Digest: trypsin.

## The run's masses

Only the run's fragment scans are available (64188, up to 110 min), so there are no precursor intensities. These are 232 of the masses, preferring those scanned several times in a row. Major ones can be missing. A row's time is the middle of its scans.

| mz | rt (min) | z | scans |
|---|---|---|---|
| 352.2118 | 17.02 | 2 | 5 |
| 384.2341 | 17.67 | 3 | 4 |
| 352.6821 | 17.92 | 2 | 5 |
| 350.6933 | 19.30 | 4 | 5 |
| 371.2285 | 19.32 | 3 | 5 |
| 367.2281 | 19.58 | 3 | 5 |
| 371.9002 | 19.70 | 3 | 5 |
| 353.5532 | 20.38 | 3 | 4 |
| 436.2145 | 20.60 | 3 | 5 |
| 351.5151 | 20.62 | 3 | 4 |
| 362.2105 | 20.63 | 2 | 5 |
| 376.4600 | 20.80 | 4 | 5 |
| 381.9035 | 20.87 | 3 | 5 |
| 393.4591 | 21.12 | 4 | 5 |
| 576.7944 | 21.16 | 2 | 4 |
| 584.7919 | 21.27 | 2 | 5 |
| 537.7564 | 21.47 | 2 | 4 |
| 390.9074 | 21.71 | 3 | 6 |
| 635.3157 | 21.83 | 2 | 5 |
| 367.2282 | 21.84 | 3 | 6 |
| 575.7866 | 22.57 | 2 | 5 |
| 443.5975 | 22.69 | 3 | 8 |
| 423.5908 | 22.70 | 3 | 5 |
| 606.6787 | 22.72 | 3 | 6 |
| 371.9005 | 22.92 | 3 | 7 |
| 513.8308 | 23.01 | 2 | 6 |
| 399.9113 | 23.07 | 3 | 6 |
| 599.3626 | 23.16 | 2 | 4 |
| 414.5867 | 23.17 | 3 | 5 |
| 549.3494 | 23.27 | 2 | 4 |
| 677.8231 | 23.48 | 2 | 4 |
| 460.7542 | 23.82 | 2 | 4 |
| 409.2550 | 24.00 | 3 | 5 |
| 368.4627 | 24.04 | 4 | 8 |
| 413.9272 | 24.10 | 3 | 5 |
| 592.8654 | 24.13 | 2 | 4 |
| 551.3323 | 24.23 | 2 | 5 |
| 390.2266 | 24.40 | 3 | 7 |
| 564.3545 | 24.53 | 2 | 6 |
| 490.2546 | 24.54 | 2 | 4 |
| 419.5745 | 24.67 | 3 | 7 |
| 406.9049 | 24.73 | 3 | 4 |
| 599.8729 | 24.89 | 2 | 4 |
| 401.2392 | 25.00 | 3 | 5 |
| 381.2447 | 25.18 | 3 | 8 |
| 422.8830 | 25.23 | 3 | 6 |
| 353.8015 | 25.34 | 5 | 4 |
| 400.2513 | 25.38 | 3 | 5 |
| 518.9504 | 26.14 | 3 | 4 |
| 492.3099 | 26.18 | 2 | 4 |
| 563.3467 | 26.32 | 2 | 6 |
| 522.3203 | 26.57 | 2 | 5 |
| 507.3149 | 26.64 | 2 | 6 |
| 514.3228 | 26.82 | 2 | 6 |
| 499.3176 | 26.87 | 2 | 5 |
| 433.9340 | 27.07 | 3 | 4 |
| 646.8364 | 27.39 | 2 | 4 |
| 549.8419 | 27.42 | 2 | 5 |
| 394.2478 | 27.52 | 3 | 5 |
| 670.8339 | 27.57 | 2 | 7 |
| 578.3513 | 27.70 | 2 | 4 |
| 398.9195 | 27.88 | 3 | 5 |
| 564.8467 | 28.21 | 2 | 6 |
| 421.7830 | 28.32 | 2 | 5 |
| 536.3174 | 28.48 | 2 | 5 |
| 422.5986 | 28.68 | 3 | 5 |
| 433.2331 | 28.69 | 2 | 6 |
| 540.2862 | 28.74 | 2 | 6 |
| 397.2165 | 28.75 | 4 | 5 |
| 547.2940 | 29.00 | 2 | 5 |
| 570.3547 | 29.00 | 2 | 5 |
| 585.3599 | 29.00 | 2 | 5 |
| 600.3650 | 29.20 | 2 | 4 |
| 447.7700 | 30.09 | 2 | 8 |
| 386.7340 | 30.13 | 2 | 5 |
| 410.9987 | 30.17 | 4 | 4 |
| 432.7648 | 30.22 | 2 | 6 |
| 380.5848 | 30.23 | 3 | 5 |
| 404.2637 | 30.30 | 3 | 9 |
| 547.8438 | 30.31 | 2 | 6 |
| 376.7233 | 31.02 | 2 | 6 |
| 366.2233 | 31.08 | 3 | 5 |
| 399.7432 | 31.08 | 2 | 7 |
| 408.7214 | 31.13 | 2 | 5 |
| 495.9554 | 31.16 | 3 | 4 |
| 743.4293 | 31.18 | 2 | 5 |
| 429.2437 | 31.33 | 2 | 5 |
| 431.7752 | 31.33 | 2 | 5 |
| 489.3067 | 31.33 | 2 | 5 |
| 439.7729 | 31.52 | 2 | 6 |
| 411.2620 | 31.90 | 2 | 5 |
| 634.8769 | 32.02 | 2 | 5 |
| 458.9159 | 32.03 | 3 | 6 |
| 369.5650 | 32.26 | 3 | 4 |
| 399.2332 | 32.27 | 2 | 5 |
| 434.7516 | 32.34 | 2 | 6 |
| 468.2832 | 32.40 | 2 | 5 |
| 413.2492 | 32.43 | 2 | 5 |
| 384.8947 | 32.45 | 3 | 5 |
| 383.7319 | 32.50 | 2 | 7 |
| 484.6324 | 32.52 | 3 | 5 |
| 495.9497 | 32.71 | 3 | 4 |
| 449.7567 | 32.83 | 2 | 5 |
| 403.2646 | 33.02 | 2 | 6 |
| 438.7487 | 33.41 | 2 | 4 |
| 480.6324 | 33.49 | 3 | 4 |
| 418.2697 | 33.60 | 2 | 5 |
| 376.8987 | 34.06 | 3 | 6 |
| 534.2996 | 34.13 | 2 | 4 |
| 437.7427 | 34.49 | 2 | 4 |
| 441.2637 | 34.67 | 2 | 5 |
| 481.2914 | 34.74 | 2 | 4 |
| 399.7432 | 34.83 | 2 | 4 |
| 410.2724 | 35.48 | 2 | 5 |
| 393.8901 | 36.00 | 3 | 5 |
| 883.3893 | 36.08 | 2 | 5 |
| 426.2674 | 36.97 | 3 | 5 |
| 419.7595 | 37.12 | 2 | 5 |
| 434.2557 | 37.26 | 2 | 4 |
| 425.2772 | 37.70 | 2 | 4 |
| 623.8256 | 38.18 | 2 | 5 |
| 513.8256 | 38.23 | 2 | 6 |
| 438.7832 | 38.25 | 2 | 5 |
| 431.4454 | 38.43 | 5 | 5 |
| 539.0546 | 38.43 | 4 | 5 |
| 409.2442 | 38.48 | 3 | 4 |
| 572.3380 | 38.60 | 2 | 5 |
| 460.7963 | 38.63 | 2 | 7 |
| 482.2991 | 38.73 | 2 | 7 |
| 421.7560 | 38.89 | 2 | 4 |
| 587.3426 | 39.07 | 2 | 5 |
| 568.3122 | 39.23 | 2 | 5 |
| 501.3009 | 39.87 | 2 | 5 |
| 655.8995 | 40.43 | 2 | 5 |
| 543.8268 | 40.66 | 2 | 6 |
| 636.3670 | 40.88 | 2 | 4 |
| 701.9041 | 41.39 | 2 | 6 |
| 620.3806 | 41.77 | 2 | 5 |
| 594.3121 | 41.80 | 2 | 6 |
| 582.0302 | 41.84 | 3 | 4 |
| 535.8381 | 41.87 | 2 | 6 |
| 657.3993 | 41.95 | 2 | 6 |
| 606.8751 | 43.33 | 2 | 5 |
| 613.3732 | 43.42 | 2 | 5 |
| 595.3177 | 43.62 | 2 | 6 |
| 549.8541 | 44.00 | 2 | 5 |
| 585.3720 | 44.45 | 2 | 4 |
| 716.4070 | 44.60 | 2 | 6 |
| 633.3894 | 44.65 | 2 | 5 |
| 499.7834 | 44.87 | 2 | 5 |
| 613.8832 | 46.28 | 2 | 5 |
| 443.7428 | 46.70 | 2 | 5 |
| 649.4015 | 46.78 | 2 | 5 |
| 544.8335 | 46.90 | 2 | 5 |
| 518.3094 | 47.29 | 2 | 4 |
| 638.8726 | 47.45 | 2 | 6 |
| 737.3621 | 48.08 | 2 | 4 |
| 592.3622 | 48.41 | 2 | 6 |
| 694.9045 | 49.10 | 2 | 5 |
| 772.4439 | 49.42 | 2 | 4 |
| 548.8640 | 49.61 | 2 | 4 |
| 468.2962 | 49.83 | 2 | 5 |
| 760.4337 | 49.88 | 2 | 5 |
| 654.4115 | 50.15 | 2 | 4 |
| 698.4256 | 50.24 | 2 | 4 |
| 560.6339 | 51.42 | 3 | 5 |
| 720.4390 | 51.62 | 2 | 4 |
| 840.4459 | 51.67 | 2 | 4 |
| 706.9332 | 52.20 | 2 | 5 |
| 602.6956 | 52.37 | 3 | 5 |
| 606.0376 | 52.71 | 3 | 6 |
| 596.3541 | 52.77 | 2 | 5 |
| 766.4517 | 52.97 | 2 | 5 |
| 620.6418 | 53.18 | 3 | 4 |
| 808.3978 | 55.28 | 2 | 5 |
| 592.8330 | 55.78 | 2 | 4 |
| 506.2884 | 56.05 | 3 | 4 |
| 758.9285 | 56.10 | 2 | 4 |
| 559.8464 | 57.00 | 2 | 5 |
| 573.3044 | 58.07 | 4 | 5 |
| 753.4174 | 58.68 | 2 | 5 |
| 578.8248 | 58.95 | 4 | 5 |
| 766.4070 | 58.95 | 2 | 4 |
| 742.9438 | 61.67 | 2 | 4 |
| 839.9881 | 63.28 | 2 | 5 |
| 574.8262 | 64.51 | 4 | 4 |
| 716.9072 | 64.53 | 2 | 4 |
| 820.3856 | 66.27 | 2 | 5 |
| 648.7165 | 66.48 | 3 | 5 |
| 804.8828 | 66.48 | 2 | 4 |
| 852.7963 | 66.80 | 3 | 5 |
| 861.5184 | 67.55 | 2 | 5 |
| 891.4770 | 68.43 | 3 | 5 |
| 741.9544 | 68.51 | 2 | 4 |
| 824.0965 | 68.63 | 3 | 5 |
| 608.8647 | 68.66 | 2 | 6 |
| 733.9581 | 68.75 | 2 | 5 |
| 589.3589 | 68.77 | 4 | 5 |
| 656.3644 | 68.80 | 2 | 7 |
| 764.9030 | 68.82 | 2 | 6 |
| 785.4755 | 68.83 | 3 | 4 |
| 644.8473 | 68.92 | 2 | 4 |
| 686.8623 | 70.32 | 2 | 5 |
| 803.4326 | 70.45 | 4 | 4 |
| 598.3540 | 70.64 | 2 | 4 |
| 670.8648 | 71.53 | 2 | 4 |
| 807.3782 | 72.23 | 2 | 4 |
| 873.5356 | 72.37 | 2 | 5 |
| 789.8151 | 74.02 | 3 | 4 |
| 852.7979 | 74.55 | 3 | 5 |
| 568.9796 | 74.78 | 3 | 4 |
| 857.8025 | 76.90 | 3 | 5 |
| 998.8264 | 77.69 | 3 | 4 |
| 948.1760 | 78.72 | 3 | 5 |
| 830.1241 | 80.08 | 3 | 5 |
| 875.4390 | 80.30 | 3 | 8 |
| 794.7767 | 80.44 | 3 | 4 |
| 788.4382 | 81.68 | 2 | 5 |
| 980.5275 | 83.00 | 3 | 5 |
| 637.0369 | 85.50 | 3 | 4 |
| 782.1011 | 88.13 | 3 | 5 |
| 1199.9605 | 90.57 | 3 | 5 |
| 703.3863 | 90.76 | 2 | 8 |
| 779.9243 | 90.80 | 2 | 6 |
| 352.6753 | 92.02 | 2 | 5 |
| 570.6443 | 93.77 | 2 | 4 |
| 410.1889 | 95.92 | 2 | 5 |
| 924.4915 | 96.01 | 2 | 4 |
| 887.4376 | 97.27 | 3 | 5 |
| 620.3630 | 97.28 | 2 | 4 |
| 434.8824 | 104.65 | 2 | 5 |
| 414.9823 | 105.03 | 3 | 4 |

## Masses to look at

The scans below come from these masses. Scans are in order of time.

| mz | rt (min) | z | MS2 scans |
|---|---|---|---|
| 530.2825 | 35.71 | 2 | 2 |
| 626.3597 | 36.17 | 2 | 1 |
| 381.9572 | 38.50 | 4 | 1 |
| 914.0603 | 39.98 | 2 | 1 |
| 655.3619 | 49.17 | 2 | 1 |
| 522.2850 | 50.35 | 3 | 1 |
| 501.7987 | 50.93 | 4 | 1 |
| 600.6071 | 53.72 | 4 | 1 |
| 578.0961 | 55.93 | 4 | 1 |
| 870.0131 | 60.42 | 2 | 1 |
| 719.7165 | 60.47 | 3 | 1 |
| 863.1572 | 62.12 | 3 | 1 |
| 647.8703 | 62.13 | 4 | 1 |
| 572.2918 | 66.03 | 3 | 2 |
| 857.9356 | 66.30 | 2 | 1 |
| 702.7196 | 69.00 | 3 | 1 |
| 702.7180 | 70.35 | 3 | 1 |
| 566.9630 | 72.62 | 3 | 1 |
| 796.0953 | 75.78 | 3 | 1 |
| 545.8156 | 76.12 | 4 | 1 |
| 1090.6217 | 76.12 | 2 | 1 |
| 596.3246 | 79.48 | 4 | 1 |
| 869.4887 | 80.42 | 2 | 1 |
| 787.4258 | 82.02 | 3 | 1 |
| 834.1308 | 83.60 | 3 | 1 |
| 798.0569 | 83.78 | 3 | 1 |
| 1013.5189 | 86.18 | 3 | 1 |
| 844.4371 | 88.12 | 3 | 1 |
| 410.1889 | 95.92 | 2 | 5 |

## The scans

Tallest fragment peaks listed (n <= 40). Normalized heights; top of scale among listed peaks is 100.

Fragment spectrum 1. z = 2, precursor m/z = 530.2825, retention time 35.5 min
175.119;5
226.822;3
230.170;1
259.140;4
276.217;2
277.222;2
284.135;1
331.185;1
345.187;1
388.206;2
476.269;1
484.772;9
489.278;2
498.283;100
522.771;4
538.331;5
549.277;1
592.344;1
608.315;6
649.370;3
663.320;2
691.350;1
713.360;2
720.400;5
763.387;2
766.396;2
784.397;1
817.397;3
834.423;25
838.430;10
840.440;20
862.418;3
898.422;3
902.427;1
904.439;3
ID: (+304.21)-M(+15.99)GFGATR
Assignment confidence: 0.90
Peak assignments: y1 (175.119), y6 (608.315), b4 (713.360), b5 (784.397), y2-NH3 (259.140), b3-CH4SO (592.344), b5-CH4SO (720.400), b5-H2O (766.396), p-CH4SO^2+ (498.283)

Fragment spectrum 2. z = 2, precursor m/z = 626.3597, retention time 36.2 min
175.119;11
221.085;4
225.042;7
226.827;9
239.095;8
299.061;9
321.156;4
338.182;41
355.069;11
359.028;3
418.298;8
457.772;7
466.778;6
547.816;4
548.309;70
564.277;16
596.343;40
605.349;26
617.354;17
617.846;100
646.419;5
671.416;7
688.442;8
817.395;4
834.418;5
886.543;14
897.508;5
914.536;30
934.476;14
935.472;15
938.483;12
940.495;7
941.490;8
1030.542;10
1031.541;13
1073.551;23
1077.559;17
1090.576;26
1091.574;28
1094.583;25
ID: (+304.21)-LGGRPEYR
Assignment confidence: 0.95
Peak assignments: y1 (175.119), y2 (338.182), y4 (564.277), y7 (834.418), b1 (418.298), b4 (688.442), b6 (914.536), b6^2+ (457.772), y2-NH3 (321.156), y7-NH3 (817.395), b4-NH3 (671.416), b6-NH3 (897.508), a6 (886.543), p-H2O^2+ (617.354), p-NH3^2+ (617.846)

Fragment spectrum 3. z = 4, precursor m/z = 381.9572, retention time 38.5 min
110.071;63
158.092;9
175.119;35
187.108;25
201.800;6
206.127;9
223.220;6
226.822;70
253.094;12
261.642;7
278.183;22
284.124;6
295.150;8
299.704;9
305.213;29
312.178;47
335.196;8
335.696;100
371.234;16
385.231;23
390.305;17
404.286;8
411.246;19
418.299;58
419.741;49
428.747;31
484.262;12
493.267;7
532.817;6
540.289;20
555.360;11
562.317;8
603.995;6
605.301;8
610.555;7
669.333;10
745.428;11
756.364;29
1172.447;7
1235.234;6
ID: (+304.21)-LHDVSEEVHR
Assignment confidence: 0.99
Peak assignments: y1 (175.119), y2 (312.178), y3 (411.246), y3^2+ (206.127), y4 (540.289), y5 (669.333), y6 (756.364), b1 (418.299), b2 (555.360), b2^2+ (278.183), b3^2+ (335.696), b4^2+ (385.231), b5^2+ (428.747), b6^2+ (493.267), y1-NH3 (158.092), y2-NH3 (295.150), y4-H2O^2+ (261.642), b5-H2O^2+ (419.741), b6-H2O^2+ (484.262), a1 (390.305), internal VS (187.108), internal HD (253.094), H immonium (110.071), cleaved tag (305.213)

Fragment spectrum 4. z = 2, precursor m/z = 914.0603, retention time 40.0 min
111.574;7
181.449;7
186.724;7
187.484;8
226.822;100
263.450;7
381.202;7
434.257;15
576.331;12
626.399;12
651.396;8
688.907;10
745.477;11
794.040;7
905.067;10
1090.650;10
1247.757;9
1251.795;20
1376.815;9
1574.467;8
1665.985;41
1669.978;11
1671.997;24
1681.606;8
ID: (+304.21)-EAAPAK(+304.21)AEK(+304.21)
Assignment confidence: 0.98
Peak assignments: y3 (651.396), y6 (1251.795), y6^2+ (626.399), b1 (434.257), b3 (576.331), b7 (1247.757), b8 (1376.815), b8^2+ (688.907), p-H2O^2+ (905.067)

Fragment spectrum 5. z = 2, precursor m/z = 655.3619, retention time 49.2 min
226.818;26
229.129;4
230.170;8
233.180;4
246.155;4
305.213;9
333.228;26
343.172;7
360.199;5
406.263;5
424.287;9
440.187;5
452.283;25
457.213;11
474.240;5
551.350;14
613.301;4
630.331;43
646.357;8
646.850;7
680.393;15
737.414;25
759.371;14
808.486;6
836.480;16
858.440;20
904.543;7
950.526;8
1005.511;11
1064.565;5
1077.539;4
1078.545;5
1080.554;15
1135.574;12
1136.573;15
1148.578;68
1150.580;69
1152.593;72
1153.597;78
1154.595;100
ID: (+304.21)-FVEGVNNAR
Assignment confidence: 0.99
Peak assignments: y2 (246.155), y3 (360.199), y4 (474.240), y6 (630.331), y7 (759.371), y8 (858.440), b1 (452.283), b2 (551.350), b3 (680.393), b4 (737.414), b5 (836.480), b6 (950.526), b7 (1064.565), y2-NH3 (229.129), y3-NH3 (343.172), y4-NH3 (457.213), y6-NH3 (613.301), a1 (424.287), a5 (808.486), p-H2O^2+ (646.357), p-NH3^2+ (646.850), cleaved tag (305.213)

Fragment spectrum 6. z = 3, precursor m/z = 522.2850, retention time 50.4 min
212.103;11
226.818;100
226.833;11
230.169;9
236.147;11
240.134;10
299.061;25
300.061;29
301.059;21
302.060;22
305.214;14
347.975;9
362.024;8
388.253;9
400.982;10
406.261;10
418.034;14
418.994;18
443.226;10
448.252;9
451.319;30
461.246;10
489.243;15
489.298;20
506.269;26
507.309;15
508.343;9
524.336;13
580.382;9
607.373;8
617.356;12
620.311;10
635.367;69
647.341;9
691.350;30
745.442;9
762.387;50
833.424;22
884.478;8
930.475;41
ID: (+304.21)-TTQPAAANPFSR
Assignment confidence: 0.99
Peak assignments: y4 (506.269), y5 (620.311), y6 (691.350), y7 (762.387), y8 (833.424), y9 (930.475), b1 (406.261), b2 (507.309), b3 (635.367), y4-NH3 (489.243), b2-H2O (489.298), b3-H2O (617.356), a3 (607.373), internal NP (212.103), internal PAA (240.134), cleaved tag (305.214)

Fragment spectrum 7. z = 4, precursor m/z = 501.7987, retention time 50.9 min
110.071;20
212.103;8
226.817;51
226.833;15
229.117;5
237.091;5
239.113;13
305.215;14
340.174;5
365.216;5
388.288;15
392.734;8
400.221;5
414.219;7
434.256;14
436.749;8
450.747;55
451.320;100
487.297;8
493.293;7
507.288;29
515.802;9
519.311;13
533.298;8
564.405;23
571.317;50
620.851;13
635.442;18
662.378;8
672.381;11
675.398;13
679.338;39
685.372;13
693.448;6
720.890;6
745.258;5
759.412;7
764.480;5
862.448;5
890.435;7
ID: THDNK(+304.21)LQVEAIK(+304.21)
Assignment confidence: 0.99
Peak assignments: y1 (451.320), y2 (564.405), y3 (635.442), y4 (764.480), b2 (239.113), b5^2+ (450.747), b6^2+ (507.288), b7^2+ (571.317), b8^2+ (620.851), b9^2+ (685.372), b10^2+ (720.890), internal VE (229.117), internal DNK(+304.21) (662.378), H immonium (110.071), cleaved tag (305.215)

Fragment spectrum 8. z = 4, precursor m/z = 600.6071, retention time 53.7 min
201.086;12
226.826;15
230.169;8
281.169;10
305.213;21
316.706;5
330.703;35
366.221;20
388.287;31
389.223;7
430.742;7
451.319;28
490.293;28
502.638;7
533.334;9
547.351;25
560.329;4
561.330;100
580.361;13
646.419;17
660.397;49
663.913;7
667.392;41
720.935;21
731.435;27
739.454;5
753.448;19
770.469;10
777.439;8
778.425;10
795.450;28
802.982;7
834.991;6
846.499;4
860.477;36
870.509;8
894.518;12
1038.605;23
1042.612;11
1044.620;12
ID: (+304.21)-GQAVAEVNK(+304.21)VQSEK(+304.21)
Assignment confidence: 0.99
Peak assignments: y1 (451.319), y2 (580.361), y3 (667.392), y4 (795.450), y5 (894.518), y6^2+ (663.913), y7^2+ (720.935), y8^2+ (770.469), y9^2+ (834.991), y10^2+ (870.509), b2 (490.293), b3 (561.330), b4 (660.397), b5 (731.435), b6 (860.477), b9^2+ (753.448), b10^2+ (802.982), y4-H2O (777.439), y4-NH3 (778.425), y4-H2O^2+ (389.223), a3 (533.334), internal AE (201.086), internal NK(+304.21) (547.351), internal VNK(+304.21) (646.419), cleaved tag (305.213)

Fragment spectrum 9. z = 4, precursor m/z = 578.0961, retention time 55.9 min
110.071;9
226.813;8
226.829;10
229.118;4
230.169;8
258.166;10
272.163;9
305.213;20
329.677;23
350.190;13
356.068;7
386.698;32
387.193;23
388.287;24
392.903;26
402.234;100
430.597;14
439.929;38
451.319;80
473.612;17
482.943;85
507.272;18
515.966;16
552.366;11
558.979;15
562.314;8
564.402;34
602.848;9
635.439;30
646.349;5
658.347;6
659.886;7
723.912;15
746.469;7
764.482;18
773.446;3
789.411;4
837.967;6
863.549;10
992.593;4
Against scan 7, this peptide measures about 305.19 Da heavier. Recurring here: scan 7's y1, y2, y3 and y4. Shifted by that mass, divided by the ion's charge: scan 7's b7^2+ to 723.912, b8^2+ to 773.446, b9^2+ to 837.967.
ID: (+304.21)-THDNK(+304.21)LQ(+0.98)VEAIK(+304.21)
Assignment confidence: 0.90
Alternative assignments: (+304.21)-THDN(+0.98)K(+304.21)LQVEAIK(+304.21) (0.05)
Too few site-determining ions to place the modification firmly.
Peak assignments (first sequence): y1 (451.319), y2 (564.402), y3 (635.439), y4 (764.482), y5 (863.549), y6 (992.593), b2^2+ (272.163), b3 (658.347), b3^2+ (329.677), b4^2+ (386.698), b5^2+ (602.848), b5^3+ (402.234), b6^3+ (439.929), b7^2+ (723.912), b7^3+ (482.943), b8^2+ (773.446), b8^3+ (515.966), b9^2+ (837.967), b9^3+ (558.979), y4-H2O (746.469), internal Q(+0.98)V (229.118), H immonium (110.071), cleaved tag (305.213)

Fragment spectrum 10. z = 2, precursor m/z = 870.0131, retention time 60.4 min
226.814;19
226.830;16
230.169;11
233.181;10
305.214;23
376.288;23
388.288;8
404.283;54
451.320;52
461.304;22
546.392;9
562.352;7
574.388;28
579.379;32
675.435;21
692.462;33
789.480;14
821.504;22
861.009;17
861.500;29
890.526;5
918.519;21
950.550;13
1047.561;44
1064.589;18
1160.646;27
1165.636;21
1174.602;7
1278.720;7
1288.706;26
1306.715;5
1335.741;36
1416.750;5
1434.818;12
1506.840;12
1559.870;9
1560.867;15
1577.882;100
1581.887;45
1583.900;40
ID: (+304.21)-VGLTNEELQK(+304.21)
Assignment confidence: 0.99
Peak assignments: y1 (451.320), y2 (579.379), y3 (692.462), y4 (821.504), y5 (950.550), y6 (1064.589), y7 (1165.636), y8 (1278.720), y9 (1335.741), b1 (404.283), b2 (461.304), b3 (574.388), b4 (675.435), b5 (789.480), b6 (918.519), b7 (1047.561), b8 (1160.646), b9 (1288.706), y2-NH3 (562.352), a1 (376.288), a3 (546.392), a6 (890.526), p-H2O^2+ (861.009), p-NH3^2+ (861.500), cleaved tag (305.214)

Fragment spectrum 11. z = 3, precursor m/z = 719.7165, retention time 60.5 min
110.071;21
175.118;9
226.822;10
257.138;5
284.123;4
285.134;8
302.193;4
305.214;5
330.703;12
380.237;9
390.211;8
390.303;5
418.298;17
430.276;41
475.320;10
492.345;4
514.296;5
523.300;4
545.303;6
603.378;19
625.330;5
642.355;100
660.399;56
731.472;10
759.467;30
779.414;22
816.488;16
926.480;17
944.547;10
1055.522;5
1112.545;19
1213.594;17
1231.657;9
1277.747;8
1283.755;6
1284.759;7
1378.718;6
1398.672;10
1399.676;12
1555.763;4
ID: (+304.21)-LGQGVGQTGEFHPDALAR
Assignment confidence: 0.99
Peak assignments: y1 (175.118), y4 (430.276), y5 (545.303), y6 (642.355), y7 (779.414), y7^2+ (390.211), y8 (926.480), y9 (1055.522), y10 (1112.545), y11 (1213.594), y13 (1398.672), b1 (418.298), b2 (475.320), b3 (603.378), b4 (660.399), b5 (759.467), b6 (816.488), b7 (944.547), b10 (1231.657), b11 (1378.718), y6-NH3 (625.330), a1 (390.303), a5 (731.472), internal FH-CO (257.138), internal PDA (284.123), internal FH (285.134), H immonium (110.071), cleaved tag (305.214), y13 isotope (1399.676)

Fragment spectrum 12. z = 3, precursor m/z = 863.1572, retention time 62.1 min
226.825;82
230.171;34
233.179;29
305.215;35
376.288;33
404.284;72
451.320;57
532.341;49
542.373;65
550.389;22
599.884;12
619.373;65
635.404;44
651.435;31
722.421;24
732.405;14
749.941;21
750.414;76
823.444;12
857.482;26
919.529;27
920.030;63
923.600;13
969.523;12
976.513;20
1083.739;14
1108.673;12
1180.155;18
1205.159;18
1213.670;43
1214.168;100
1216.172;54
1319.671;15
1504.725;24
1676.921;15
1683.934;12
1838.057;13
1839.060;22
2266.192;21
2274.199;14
ID: (+304.21)-VQSMPEINDADK(+304.21)TVK(+304.21)
Assignment confidence: 0.99
Peak assignments: y1 (451.320), y2 (550.389), y3 (651.435), y4 (1083.739), y4^2+ (542.373), y5^2+ (599.884), y6^2+ (635.404), y8^2+ (749.941), y11 (1838.057), y11^2+ (919.529), b1 (404.284), b2 (532.341), b3 (619.373), b4 (750.414), b6 (976.513), b11 (1504.725), b4-H2O (732.405), a1 (376.288), a4 (722.421), p-NH3^3+ (857.482), cleaved tag (305.215), y11 isotope (1839.060)

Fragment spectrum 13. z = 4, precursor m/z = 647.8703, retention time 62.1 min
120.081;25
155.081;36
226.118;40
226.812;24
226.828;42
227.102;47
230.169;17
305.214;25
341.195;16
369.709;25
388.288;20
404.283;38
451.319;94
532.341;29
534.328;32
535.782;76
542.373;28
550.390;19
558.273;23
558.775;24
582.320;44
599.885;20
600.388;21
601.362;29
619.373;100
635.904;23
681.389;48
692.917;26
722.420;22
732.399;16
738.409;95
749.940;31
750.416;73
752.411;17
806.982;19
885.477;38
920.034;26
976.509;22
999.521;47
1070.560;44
ID: (+304.21)-VQSMPEINDADK(+304.21)TVK(+304.21) with an M+1 precursor
Assignment confidence: 0.99
Peak assignments: y1 (451.319), y2 (550.390), y4^2+ (542.373), y5^2+ (599.885), y7^2+ (692.917), y8^2+ (749.940), b1 (404.283), b2 (532.341), b3 (619.373), b4 (750.416), b6 (976.509), b3-H2O (601.362), b4-H2O (732.399), a4 (722.420), cleaved tag (305.214), y5^2+ isotope (600.388)

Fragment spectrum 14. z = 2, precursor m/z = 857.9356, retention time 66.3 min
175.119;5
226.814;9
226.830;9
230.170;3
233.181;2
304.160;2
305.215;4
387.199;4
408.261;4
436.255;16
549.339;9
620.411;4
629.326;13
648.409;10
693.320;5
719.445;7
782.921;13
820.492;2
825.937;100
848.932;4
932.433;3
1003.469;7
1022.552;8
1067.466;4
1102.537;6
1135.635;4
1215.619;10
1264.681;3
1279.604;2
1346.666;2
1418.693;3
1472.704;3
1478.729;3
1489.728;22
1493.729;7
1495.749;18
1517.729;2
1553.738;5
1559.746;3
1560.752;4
ID: (+304.21)-MLVATSDLEM(+15.99)ER
Assignment confidence: 0.99
Peak assignments: y1 (175.119), y2 (304.160), y5 (693.320), y9 (1067.466), b1 (436.255), b2 (549.339), b3 (648.409), b4 (719.445), b5 (820.492), b7 (1022.552), b8 (1135.635), b9 (1264.681), y3-CH4SO (387.199), y5-CH4SO (629.326), y8-CH4SO (932.433), y9-CH4SO (1003.469), y10-CH4SO (1102.537), y11-CH4SO (1215.619), a1 (408.261), a3 (620.411), p-CH4SO^2+ (825.937), p-H2O^2+ (848.932), cleaved tag (305.215)

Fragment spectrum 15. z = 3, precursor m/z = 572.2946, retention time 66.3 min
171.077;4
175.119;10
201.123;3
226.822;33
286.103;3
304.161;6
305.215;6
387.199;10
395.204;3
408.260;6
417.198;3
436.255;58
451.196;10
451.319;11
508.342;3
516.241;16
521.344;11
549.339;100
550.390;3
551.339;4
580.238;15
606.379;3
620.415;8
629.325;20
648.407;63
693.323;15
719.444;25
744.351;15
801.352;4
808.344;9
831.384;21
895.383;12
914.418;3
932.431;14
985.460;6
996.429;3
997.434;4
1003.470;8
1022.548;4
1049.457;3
The same neutral mass as scan 14, at another charge and at about the same time. Shared peaks include scan 14's b1, b2, b3, b4, b7, y1, y2 and y5.
ID: (+304.21)-MLVATSDLEM(+15.99)ER
Assignment confidence: 0.99
Peak assignments: y1 (175.119), y2 (304.161), y3 (451.196), y4 (580.238), y5 (693.323), y6 (808.344), y7 (895.383), y8 (996.429), b1 (436.255), b2 (549.339), b3 (648.407), b4 (719.444), b7 (1022.548), y3-CH4SO (387.199), y4-CH4SO (516.241), y5-CH4SO (629.325), y6-CH4SO (744.351), y7-CH4SO (831.384), y8-CH4SO (932.431), y9-CH4SO (1003.470), y9-H2O (1049.457), a1 (408.260), a2 (521.344), a3 (620.415), internal TSDL (417.198), cleaved tag (305.215)

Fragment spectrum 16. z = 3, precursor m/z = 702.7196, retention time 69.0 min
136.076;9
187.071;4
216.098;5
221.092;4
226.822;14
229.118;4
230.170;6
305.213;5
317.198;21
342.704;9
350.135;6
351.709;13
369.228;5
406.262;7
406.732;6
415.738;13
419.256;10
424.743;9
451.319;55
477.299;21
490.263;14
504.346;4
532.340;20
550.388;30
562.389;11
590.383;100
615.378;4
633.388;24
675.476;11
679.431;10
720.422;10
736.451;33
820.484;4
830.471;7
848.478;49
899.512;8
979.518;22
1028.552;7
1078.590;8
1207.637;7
ID: (+304.21)-NLTSQMVEYGQ(+0.98)VK(+304.21)
Assignment confidence: 0.99
Peak assignments: y1 (451.319), y2 (550.388), y3 (679.431), y4 (736.451), y5 (899.512), y6 (1028.552), b1 (419.256), b2 (532.340), b3 (633.388), b4 (720.422), b5 (848.478), b6 (979.518), b7 (1078.590), b8 (1207.637), b3-H2O (615.378), b5-H2O (830.471), a2 (504.346), a5 (820.484), internal GQ(+0.98) (187.071), internal SQ (216.098), internal YG (221.092), internal VE (229.118), internal EYG (350.135), Y immonium (136.076), cleaved tag (305.213)

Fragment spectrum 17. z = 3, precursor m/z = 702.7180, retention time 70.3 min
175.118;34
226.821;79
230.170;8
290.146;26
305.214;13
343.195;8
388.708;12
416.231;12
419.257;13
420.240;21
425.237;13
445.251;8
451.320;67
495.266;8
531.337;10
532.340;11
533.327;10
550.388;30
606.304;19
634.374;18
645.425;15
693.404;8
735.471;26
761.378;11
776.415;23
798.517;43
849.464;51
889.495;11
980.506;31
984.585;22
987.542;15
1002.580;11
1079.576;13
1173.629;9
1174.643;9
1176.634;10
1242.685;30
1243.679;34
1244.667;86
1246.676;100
ID: (+304.21)-N(+0.98)LTSQMVEYGQVK(+304.21)
Assignment confidence: 0.95
Peak assignments: y1 (451.320), y2 (550.388), y4 (735.471), b1 (420.240), b2 (533.327), b3 (634.374), b5 (849.464), b6 (980.506), b7 (1079.576), cleaved tag (305.214)

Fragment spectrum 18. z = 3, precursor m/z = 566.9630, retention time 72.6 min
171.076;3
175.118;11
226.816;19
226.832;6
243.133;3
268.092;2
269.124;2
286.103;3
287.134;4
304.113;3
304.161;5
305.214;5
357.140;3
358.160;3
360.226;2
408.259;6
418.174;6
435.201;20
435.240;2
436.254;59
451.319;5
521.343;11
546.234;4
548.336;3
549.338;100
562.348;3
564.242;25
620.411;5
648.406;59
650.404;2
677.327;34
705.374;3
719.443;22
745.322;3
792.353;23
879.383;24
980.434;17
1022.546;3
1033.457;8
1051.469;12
Compared with scan 14, this peptide measures about 15.99 Da lighter. Recurring here: scan 14's b1, b2, b3, b4, b7, y1 and y2. Moved by the same mass: scan 14's y5 to 677.327, y9 to 1051.469.
ID: (+304.21)-MLVATSDLEMER
Assignment confidence: 0.99
Peak assignments: y1 (175.118), y2 (304.161), y3 (435.201), y4 (564.242), y5 (677.327), y6 (792.353), y7 (879.383), y8 (980.434), y9 (1051.469), b1 (436.254), b2 (549.338), b3 (648.406), b4 (719.443), b7 (1022.546), y2-NH3 (287.134), y3-NH3 (418.174), y4-H2O (546.234), y9-H2O (1033.457), a1 (408.259), a2 (521.343), a3 (620.411), internal LE (243.133), internal TSD-H2O (286.103), internal TSD (304.113), internal DLE (358.160), cleaved tag (305.214)

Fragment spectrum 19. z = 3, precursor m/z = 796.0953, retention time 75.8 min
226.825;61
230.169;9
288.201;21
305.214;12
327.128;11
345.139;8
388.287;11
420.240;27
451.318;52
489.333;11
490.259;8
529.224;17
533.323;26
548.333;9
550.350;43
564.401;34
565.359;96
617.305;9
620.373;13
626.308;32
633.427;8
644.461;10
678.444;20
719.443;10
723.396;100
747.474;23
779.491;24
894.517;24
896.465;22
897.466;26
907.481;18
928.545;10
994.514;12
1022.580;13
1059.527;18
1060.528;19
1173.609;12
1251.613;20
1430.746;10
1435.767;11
ID: (+304.21)-DIW(+3.99)PSSQEIQDTINK(+304.21)
Assignment confidence: 0.90
Peak assignments: y1 (451.318), y2 (565.359), y3 (678.444), y4 (779.491), y5 (894.517), y6 (1022.580), b1 (420.240), b2 (533.323), b3 (723.396), b5 (907.481), b6 (994.514), b8 (1251.613), y2-NH3 (548.333), internal SQE-H2O (327.128), internal SQE (345.139), internal PSSQE (529.224), cleaved tag (305.214)

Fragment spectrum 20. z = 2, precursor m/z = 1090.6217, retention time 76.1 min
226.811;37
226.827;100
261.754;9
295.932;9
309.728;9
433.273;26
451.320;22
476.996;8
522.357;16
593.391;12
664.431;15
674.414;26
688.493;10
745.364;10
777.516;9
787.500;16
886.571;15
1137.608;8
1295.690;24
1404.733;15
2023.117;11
ID: (+304.21)-QLQLVSAEDDLAAAK(+304.21)
Assignment confidence: 0.99
Peak assignments: y1 (451.320), y2 (522.357), y3 (593.391), y4 (664.431), y5 (777.516), b1 (433.273), b3 (674.414), b4 (787.500), b5 (886.571)

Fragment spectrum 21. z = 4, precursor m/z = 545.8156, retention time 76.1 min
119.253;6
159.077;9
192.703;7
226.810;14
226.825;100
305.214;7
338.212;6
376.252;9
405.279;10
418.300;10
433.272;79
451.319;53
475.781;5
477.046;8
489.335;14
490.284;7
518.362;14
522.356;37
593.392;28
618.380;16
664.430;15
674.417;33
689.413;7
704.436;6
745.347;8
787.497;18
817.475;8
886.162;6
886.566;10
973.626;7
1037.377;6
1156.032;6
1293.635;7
Same neutral mass as scan 20, at another charge and at about the same time. The peaks in common include scan 20's b1, b3, b4, b5, y1, y2, y3 and y4.
ID: (+304.21)-QLQLVSAEDDLAAAK(+304.21)
Assignment confidence: 0.99
Peak assignments: y1 (451.319), y2 (522.356), y3 (593.392), y4 (664.430), b1 (433.272), b3 (674.417), b4 (787.497), b5 (886.566), a1 (405.279), a2 (518.362), internal SA (159.077), cleaved tag (305.214)

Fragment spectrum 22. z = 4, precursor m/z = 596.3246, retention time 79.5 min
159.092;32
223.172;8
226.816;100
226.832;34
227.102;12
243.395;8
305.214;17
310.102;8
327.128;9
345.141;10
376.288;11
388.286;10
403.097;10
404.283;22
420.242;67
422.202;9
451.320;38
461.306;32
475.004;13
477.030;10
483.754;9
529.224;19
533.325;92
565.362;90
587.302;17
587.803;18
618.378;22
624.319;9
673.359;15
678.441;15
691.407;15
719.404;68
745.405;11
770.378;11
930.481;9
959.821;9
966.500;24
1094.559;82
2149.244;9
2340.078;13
Against scan 19, this peptide measures about 3.99 Da lighter. Shared peaks include scan 19's b1, b2, y1, y2 and y3. Moved by the same mass: that scan's b3 to 719.404.
ID: (+304.21)-DIWPSSQEIQDTINK(+304.21)
Assignment confidence: 0.90
Peak assignments: y1 (451.320), y2 (565.362), y3 (678.441), b1 (420.242), b2 (533.325), b3 (719.404), a3 (691.407), internal SQE-H2O (327.128), internal SQE (345.141), internal PSSQE (529.224), W immonium (159.092), cleaved tag (305.214)

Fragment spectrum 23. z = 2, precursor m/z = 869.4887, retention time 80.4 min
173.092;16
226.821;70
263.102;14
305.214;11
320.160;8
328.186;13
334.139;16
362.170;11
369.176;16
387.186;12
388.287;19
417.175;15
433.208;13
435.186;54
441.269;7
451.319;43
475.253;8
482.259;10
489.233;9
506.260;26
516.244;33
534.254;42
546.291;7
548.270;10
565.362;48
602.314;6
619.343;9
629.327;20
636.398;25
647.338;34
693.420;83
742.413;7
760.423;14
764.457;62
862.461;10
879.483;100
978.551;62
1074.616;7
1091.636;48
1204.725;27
ID: TAFDVILVDAGANK(+304.21)
Assignment confidence: 0.99
Peak assignments: y1 (451.319), y2 (565.362), y3 (636.398), y4 (693.420), y5 (764.457), y6 (879.483), y7 (978.551), y8 (1091.636), y9 (1204.725), b2 (173.092), b3 (320.160), b4 (435.186), b5 (534.254), b6 (647.338), b7 (760.423), y6-NH3 (862.461), y8-NH3 (1074.616), b4-H2O (417.175), b5-H2O (516.244), b6-H2O (629.327), b7-H2O (742.413), a5 (506.260), a6 (619.343), internal FD (263.102), internal DVI (328.186), internal AFD (334.139), internal FDV (362.170), internal AFDV (433.208), internal DVIL (441.269), internal FDVI (475.253), cleaved tag (305.214)

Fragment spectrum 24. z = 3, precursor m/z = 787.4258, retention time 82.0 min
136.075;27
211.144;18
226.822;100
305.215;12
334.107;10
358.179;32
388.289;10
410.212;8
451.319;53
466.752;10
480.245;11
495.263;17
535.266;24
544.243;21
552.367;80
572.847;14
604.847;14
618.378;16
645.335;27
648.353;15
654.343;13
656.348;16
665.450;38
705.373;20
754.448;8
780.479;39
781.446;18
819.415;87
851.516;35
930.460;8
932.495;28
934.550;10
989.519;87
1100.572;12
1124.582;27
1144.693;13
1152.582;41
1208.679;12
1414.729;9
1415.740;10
ID: (+304.21)-DDLGNLGYPLM(+15.99)ADLTK(+304.21)
Assignment confidence: 0.99
Peak assignments: y1 (451.319), y2 (552.367), y3 (665.450), y4 (780.479), y5 (851.516), y8 (1208.679), y8^2+ (604.847), b2 (535.266), b3 (648.353), b4 (705.373), b5 (819.415), b6 (932.495), b7 (989.519), b8 (1152.582), y6-CH4SO (934.550), y8-CH4SO (1144.693), y8-CH4SO^2+ (572.847), a8 (1124.582), internal PL (211.144), internal M(+15.99)AD (334.107), internal PLM(+15.99) (358.179), internal PLM(+15.99)AD (544.243), Y immonium (136.075), cleaved tag (305.215)

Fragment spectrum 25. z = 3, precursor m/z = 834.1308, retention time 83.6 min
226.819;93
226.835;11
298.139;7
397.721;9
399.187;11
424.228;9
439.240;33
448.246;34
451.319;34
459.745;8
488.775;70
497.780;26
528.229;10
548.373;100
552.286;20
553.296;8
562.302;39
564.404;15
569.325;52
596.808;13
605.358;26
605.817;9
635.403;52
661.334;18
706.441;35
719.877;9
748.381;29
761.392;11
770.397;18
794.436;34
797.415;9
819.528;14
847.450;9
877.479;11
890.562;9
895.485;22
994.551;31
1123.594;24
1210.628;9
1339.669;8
ID: (+304.21)-TYPQTVESEVTAALASPK(+304.21)
Assignment confidence: 0.99
Peak assignments: y1 (451.319), y2 (548.373), y3 (635.403), y4 (706.441), y5 (819.528), y6 (890.562), b2 (569.325), b4 (794.436), b5 (895.485), b6 (994.551), b7 (1123.594), b8 (1210.628), b9 (1339.669), b5-H2O (877.479)

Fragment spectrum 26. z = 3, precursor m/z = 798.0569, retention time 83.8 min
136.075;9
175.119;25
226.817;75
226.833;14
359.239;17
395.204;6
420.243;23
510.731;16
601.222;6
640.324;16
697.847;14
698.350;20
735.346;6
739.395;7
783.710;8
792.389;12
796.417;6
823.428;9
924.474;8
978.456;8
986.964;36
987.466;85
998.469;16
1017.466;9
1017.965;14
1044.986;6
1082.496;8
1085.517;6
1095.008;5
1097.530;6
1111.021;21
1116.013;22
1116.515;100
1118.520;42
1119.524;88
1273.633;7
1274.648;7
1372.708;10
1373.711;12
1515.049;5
ID: (+304.21)-DYGVGSDVYSVTSFTELAR + a sodium ion in place of a proton (+21.982 Da) (site open)
Assignment confidence: 0.90
Peak assignments: y1 (175.119), y3 (359.239), y7 (823.428), y8 (924.474), y11 (1273.633), y12 (1372.708), y18^2+ (986.964), b1 (420.243), b3 (640.324), b4 (739.395), b5 (796.417), b8 (1119.524), y18-NH3^2+ (978.456), Y immonium (136.075), y18^2+ isotope (987.466), y12 isotope (1373.711)

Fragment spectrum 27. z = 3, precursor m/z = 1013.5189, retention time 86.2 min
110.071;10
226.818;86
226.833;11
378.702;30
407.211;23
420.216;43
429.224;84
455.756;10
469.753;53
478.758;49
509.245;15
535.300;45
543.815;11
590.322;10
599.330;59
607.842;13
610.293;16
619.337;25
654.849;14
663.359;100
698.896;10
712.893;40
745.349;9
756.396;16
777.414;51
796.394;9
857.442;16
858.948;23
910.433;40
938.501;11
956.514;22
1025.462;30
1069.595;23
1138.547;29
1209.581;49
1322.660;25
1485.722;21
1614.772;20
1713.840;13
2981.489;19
ID: (+304.21)-DAQHTVLQQVEYLALDNSVTGYNR
Assignment confidence: 0.99
Peak assignments: y4 (509.245), y5 (610.293), y7 (796.394), y8 (910.433), y9 (1025.462), y10 (1138.547), y11 (1209.581), y12 (1322.660), y13 (1485.722), y14 (1614.772), y15 (1713.840), b3 (619.337), b4 (756.396), b4^2+ (378.702), b5 (857.442), b5^2+ (429.224), b6 (956.514), b6^2+ (478.758), b7 (1069.595), b7^2+ (535.300), b8^2+ (599.330), b9^2+ (663.359), b10^2+ (712.893), b11^2+ (777.414), b12^2+ (858.948), b5-H2O^2+ (420.216), b6-H2O (938.501), b6-H2O^2+ (469.753), b8-H2O^2+ (590.322), b9-NH3^2+ (654.849), H immonium (110.071)

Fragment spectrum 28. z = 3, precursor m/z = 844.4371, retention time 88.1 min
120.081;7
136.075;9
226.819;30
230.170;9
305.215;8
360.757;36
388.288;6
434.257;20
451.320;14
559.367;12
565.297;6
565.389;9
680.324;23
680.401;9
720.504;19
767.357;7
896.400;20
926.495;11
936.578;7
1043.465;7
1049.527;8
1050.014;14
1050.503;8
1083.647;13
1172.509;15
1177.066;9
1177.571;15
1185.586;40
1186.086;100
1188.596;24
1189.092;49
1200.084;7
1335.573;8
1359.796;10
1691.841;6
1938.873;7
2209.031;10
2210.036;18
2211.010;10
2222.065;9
ID: (+304.21)-EMDSEFEYLFTDLRK(+304.21)
Assignment confidence: 0.99
Peak assignments: y1 (451.320), y3 (720.504), y3^2+ (360.757), y5 (936.578), y6 (1083.647), y8 (1359.796), y8^2+ (680.401), y12^2+ (926.495), y14^2+ (1049.527), b1 (434.257), b2 (565.297), b3 (680.324), b4 (767.357), b5 (896.400), b6 (1043.465), b7 (1172.509), b8 (1335.573), F immonium (120.081), Y immonium (136.075), cleaved tag (305.215)

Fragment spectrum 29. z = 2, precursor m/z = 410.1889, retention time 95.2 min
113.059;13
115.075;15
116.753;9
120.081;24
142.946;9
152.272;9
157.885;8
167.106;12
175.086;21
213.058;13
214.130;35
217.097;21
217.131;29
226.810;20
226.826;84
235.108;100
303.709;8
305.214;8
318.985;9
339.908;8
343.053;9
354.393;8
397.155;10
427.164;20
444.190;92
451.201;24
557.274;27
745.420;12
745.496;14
ID: none found

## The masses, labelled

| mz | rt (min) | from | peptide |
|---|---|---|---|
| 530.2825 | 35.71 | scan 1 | (+304.21)-M(+15.99)GFGATR |
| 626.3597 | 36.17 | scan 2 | (+304.21)-LGGRPEYR |
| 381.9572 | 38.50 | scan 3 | (+304.21)-LHDVSEEVHR |
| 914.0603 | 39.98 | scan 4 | (+304.21)-EAAPAK(+304.21)AEK(+304.21) |
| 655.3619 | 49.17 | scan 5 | (+304.21)-FVEGVNNAR |
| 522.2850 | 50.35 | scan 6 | (+304.21)-TTQPAAANPFSR |
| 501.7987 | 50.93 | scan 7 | THDNK(+304.21)LQVEAIK(+304.21) |
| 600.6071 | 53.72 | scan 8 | (+304.21)-GQAVAEVNK(+304.21)VQSEK(+304.21) |
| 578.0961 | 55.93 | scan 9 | (+304.21)-THDNK(+304.21)LQ(+0.98)VEAIK(+304.21) (site uncertain) |
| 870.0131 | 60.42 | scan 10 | (+304.21)-VGLTNEELQK(+304.21) |
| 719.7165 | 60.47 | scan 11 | (+304.21)-LGQGVGQTGEFHPDALAR |
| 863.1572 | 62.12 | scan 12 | (+304.21)-VQSMPEINDADK(+304.21)TVK(+304.21) |
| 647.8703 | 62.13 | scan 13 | (+304.21)-VQSMPEINDADK(+304.21)TVK(+304.21) with an M+1 precursor |
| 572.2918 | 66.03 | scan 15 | (+304.21)-MLVATSDLEM(+15.99)ER |
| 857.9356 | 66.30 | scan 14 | (+304.21)-MLVATSDLEM(+15.99)ER |
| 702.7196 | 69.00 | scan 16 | (+304.21)-NLTSQMVEYGQ(+0.98)VK(+304.21) |
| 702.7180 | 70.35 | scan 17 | (+304.21)-N(+0.98)LTSQMVEYGQVK(+304.21) |
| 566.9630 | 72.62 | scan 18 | (+304.21)-MLVATSDLEMER |
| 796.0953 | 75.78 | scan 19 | (+304.21)-DIW(+3.99)PSSQEIQDTINK(+304.21) |
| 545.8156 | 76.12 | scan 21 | (+304.21)-QLQLVSAEDDLAAAK(+304.21) |
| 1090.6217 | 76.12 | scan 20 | (+304.21)-QLQLVSAEDDLAAAK(+304.21) |
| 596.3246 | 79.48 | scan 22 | (+304.21)-DIWPSSQEIQDTINK(+304.21) |
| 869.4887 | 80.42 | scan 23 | TAFDVILVDAGANK(+304.21) |
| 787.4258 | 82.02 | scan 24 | (+304.21)-DDLGNLGYPLM(+15.99)ADLTK(+304.21) |
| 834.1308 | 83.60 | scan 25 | (+304.21)-TYPQTVESEVTAALASPK(+304.21) |
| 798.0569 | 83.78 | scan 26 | (+304.21)-DYGVGSDVYSVTSFTELAR plus a sodium ion in place of a proton (+21.982 Da), site not determined |
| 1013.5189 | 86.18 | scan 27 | (+304.21)-DAQHTVLQQVEYLALDNSVTGYNR |
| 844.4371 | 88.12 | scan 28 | (+304.21)-EMDSEFEYLFTDLRK(+304.21) |
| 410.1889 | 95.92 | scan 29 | not assigned |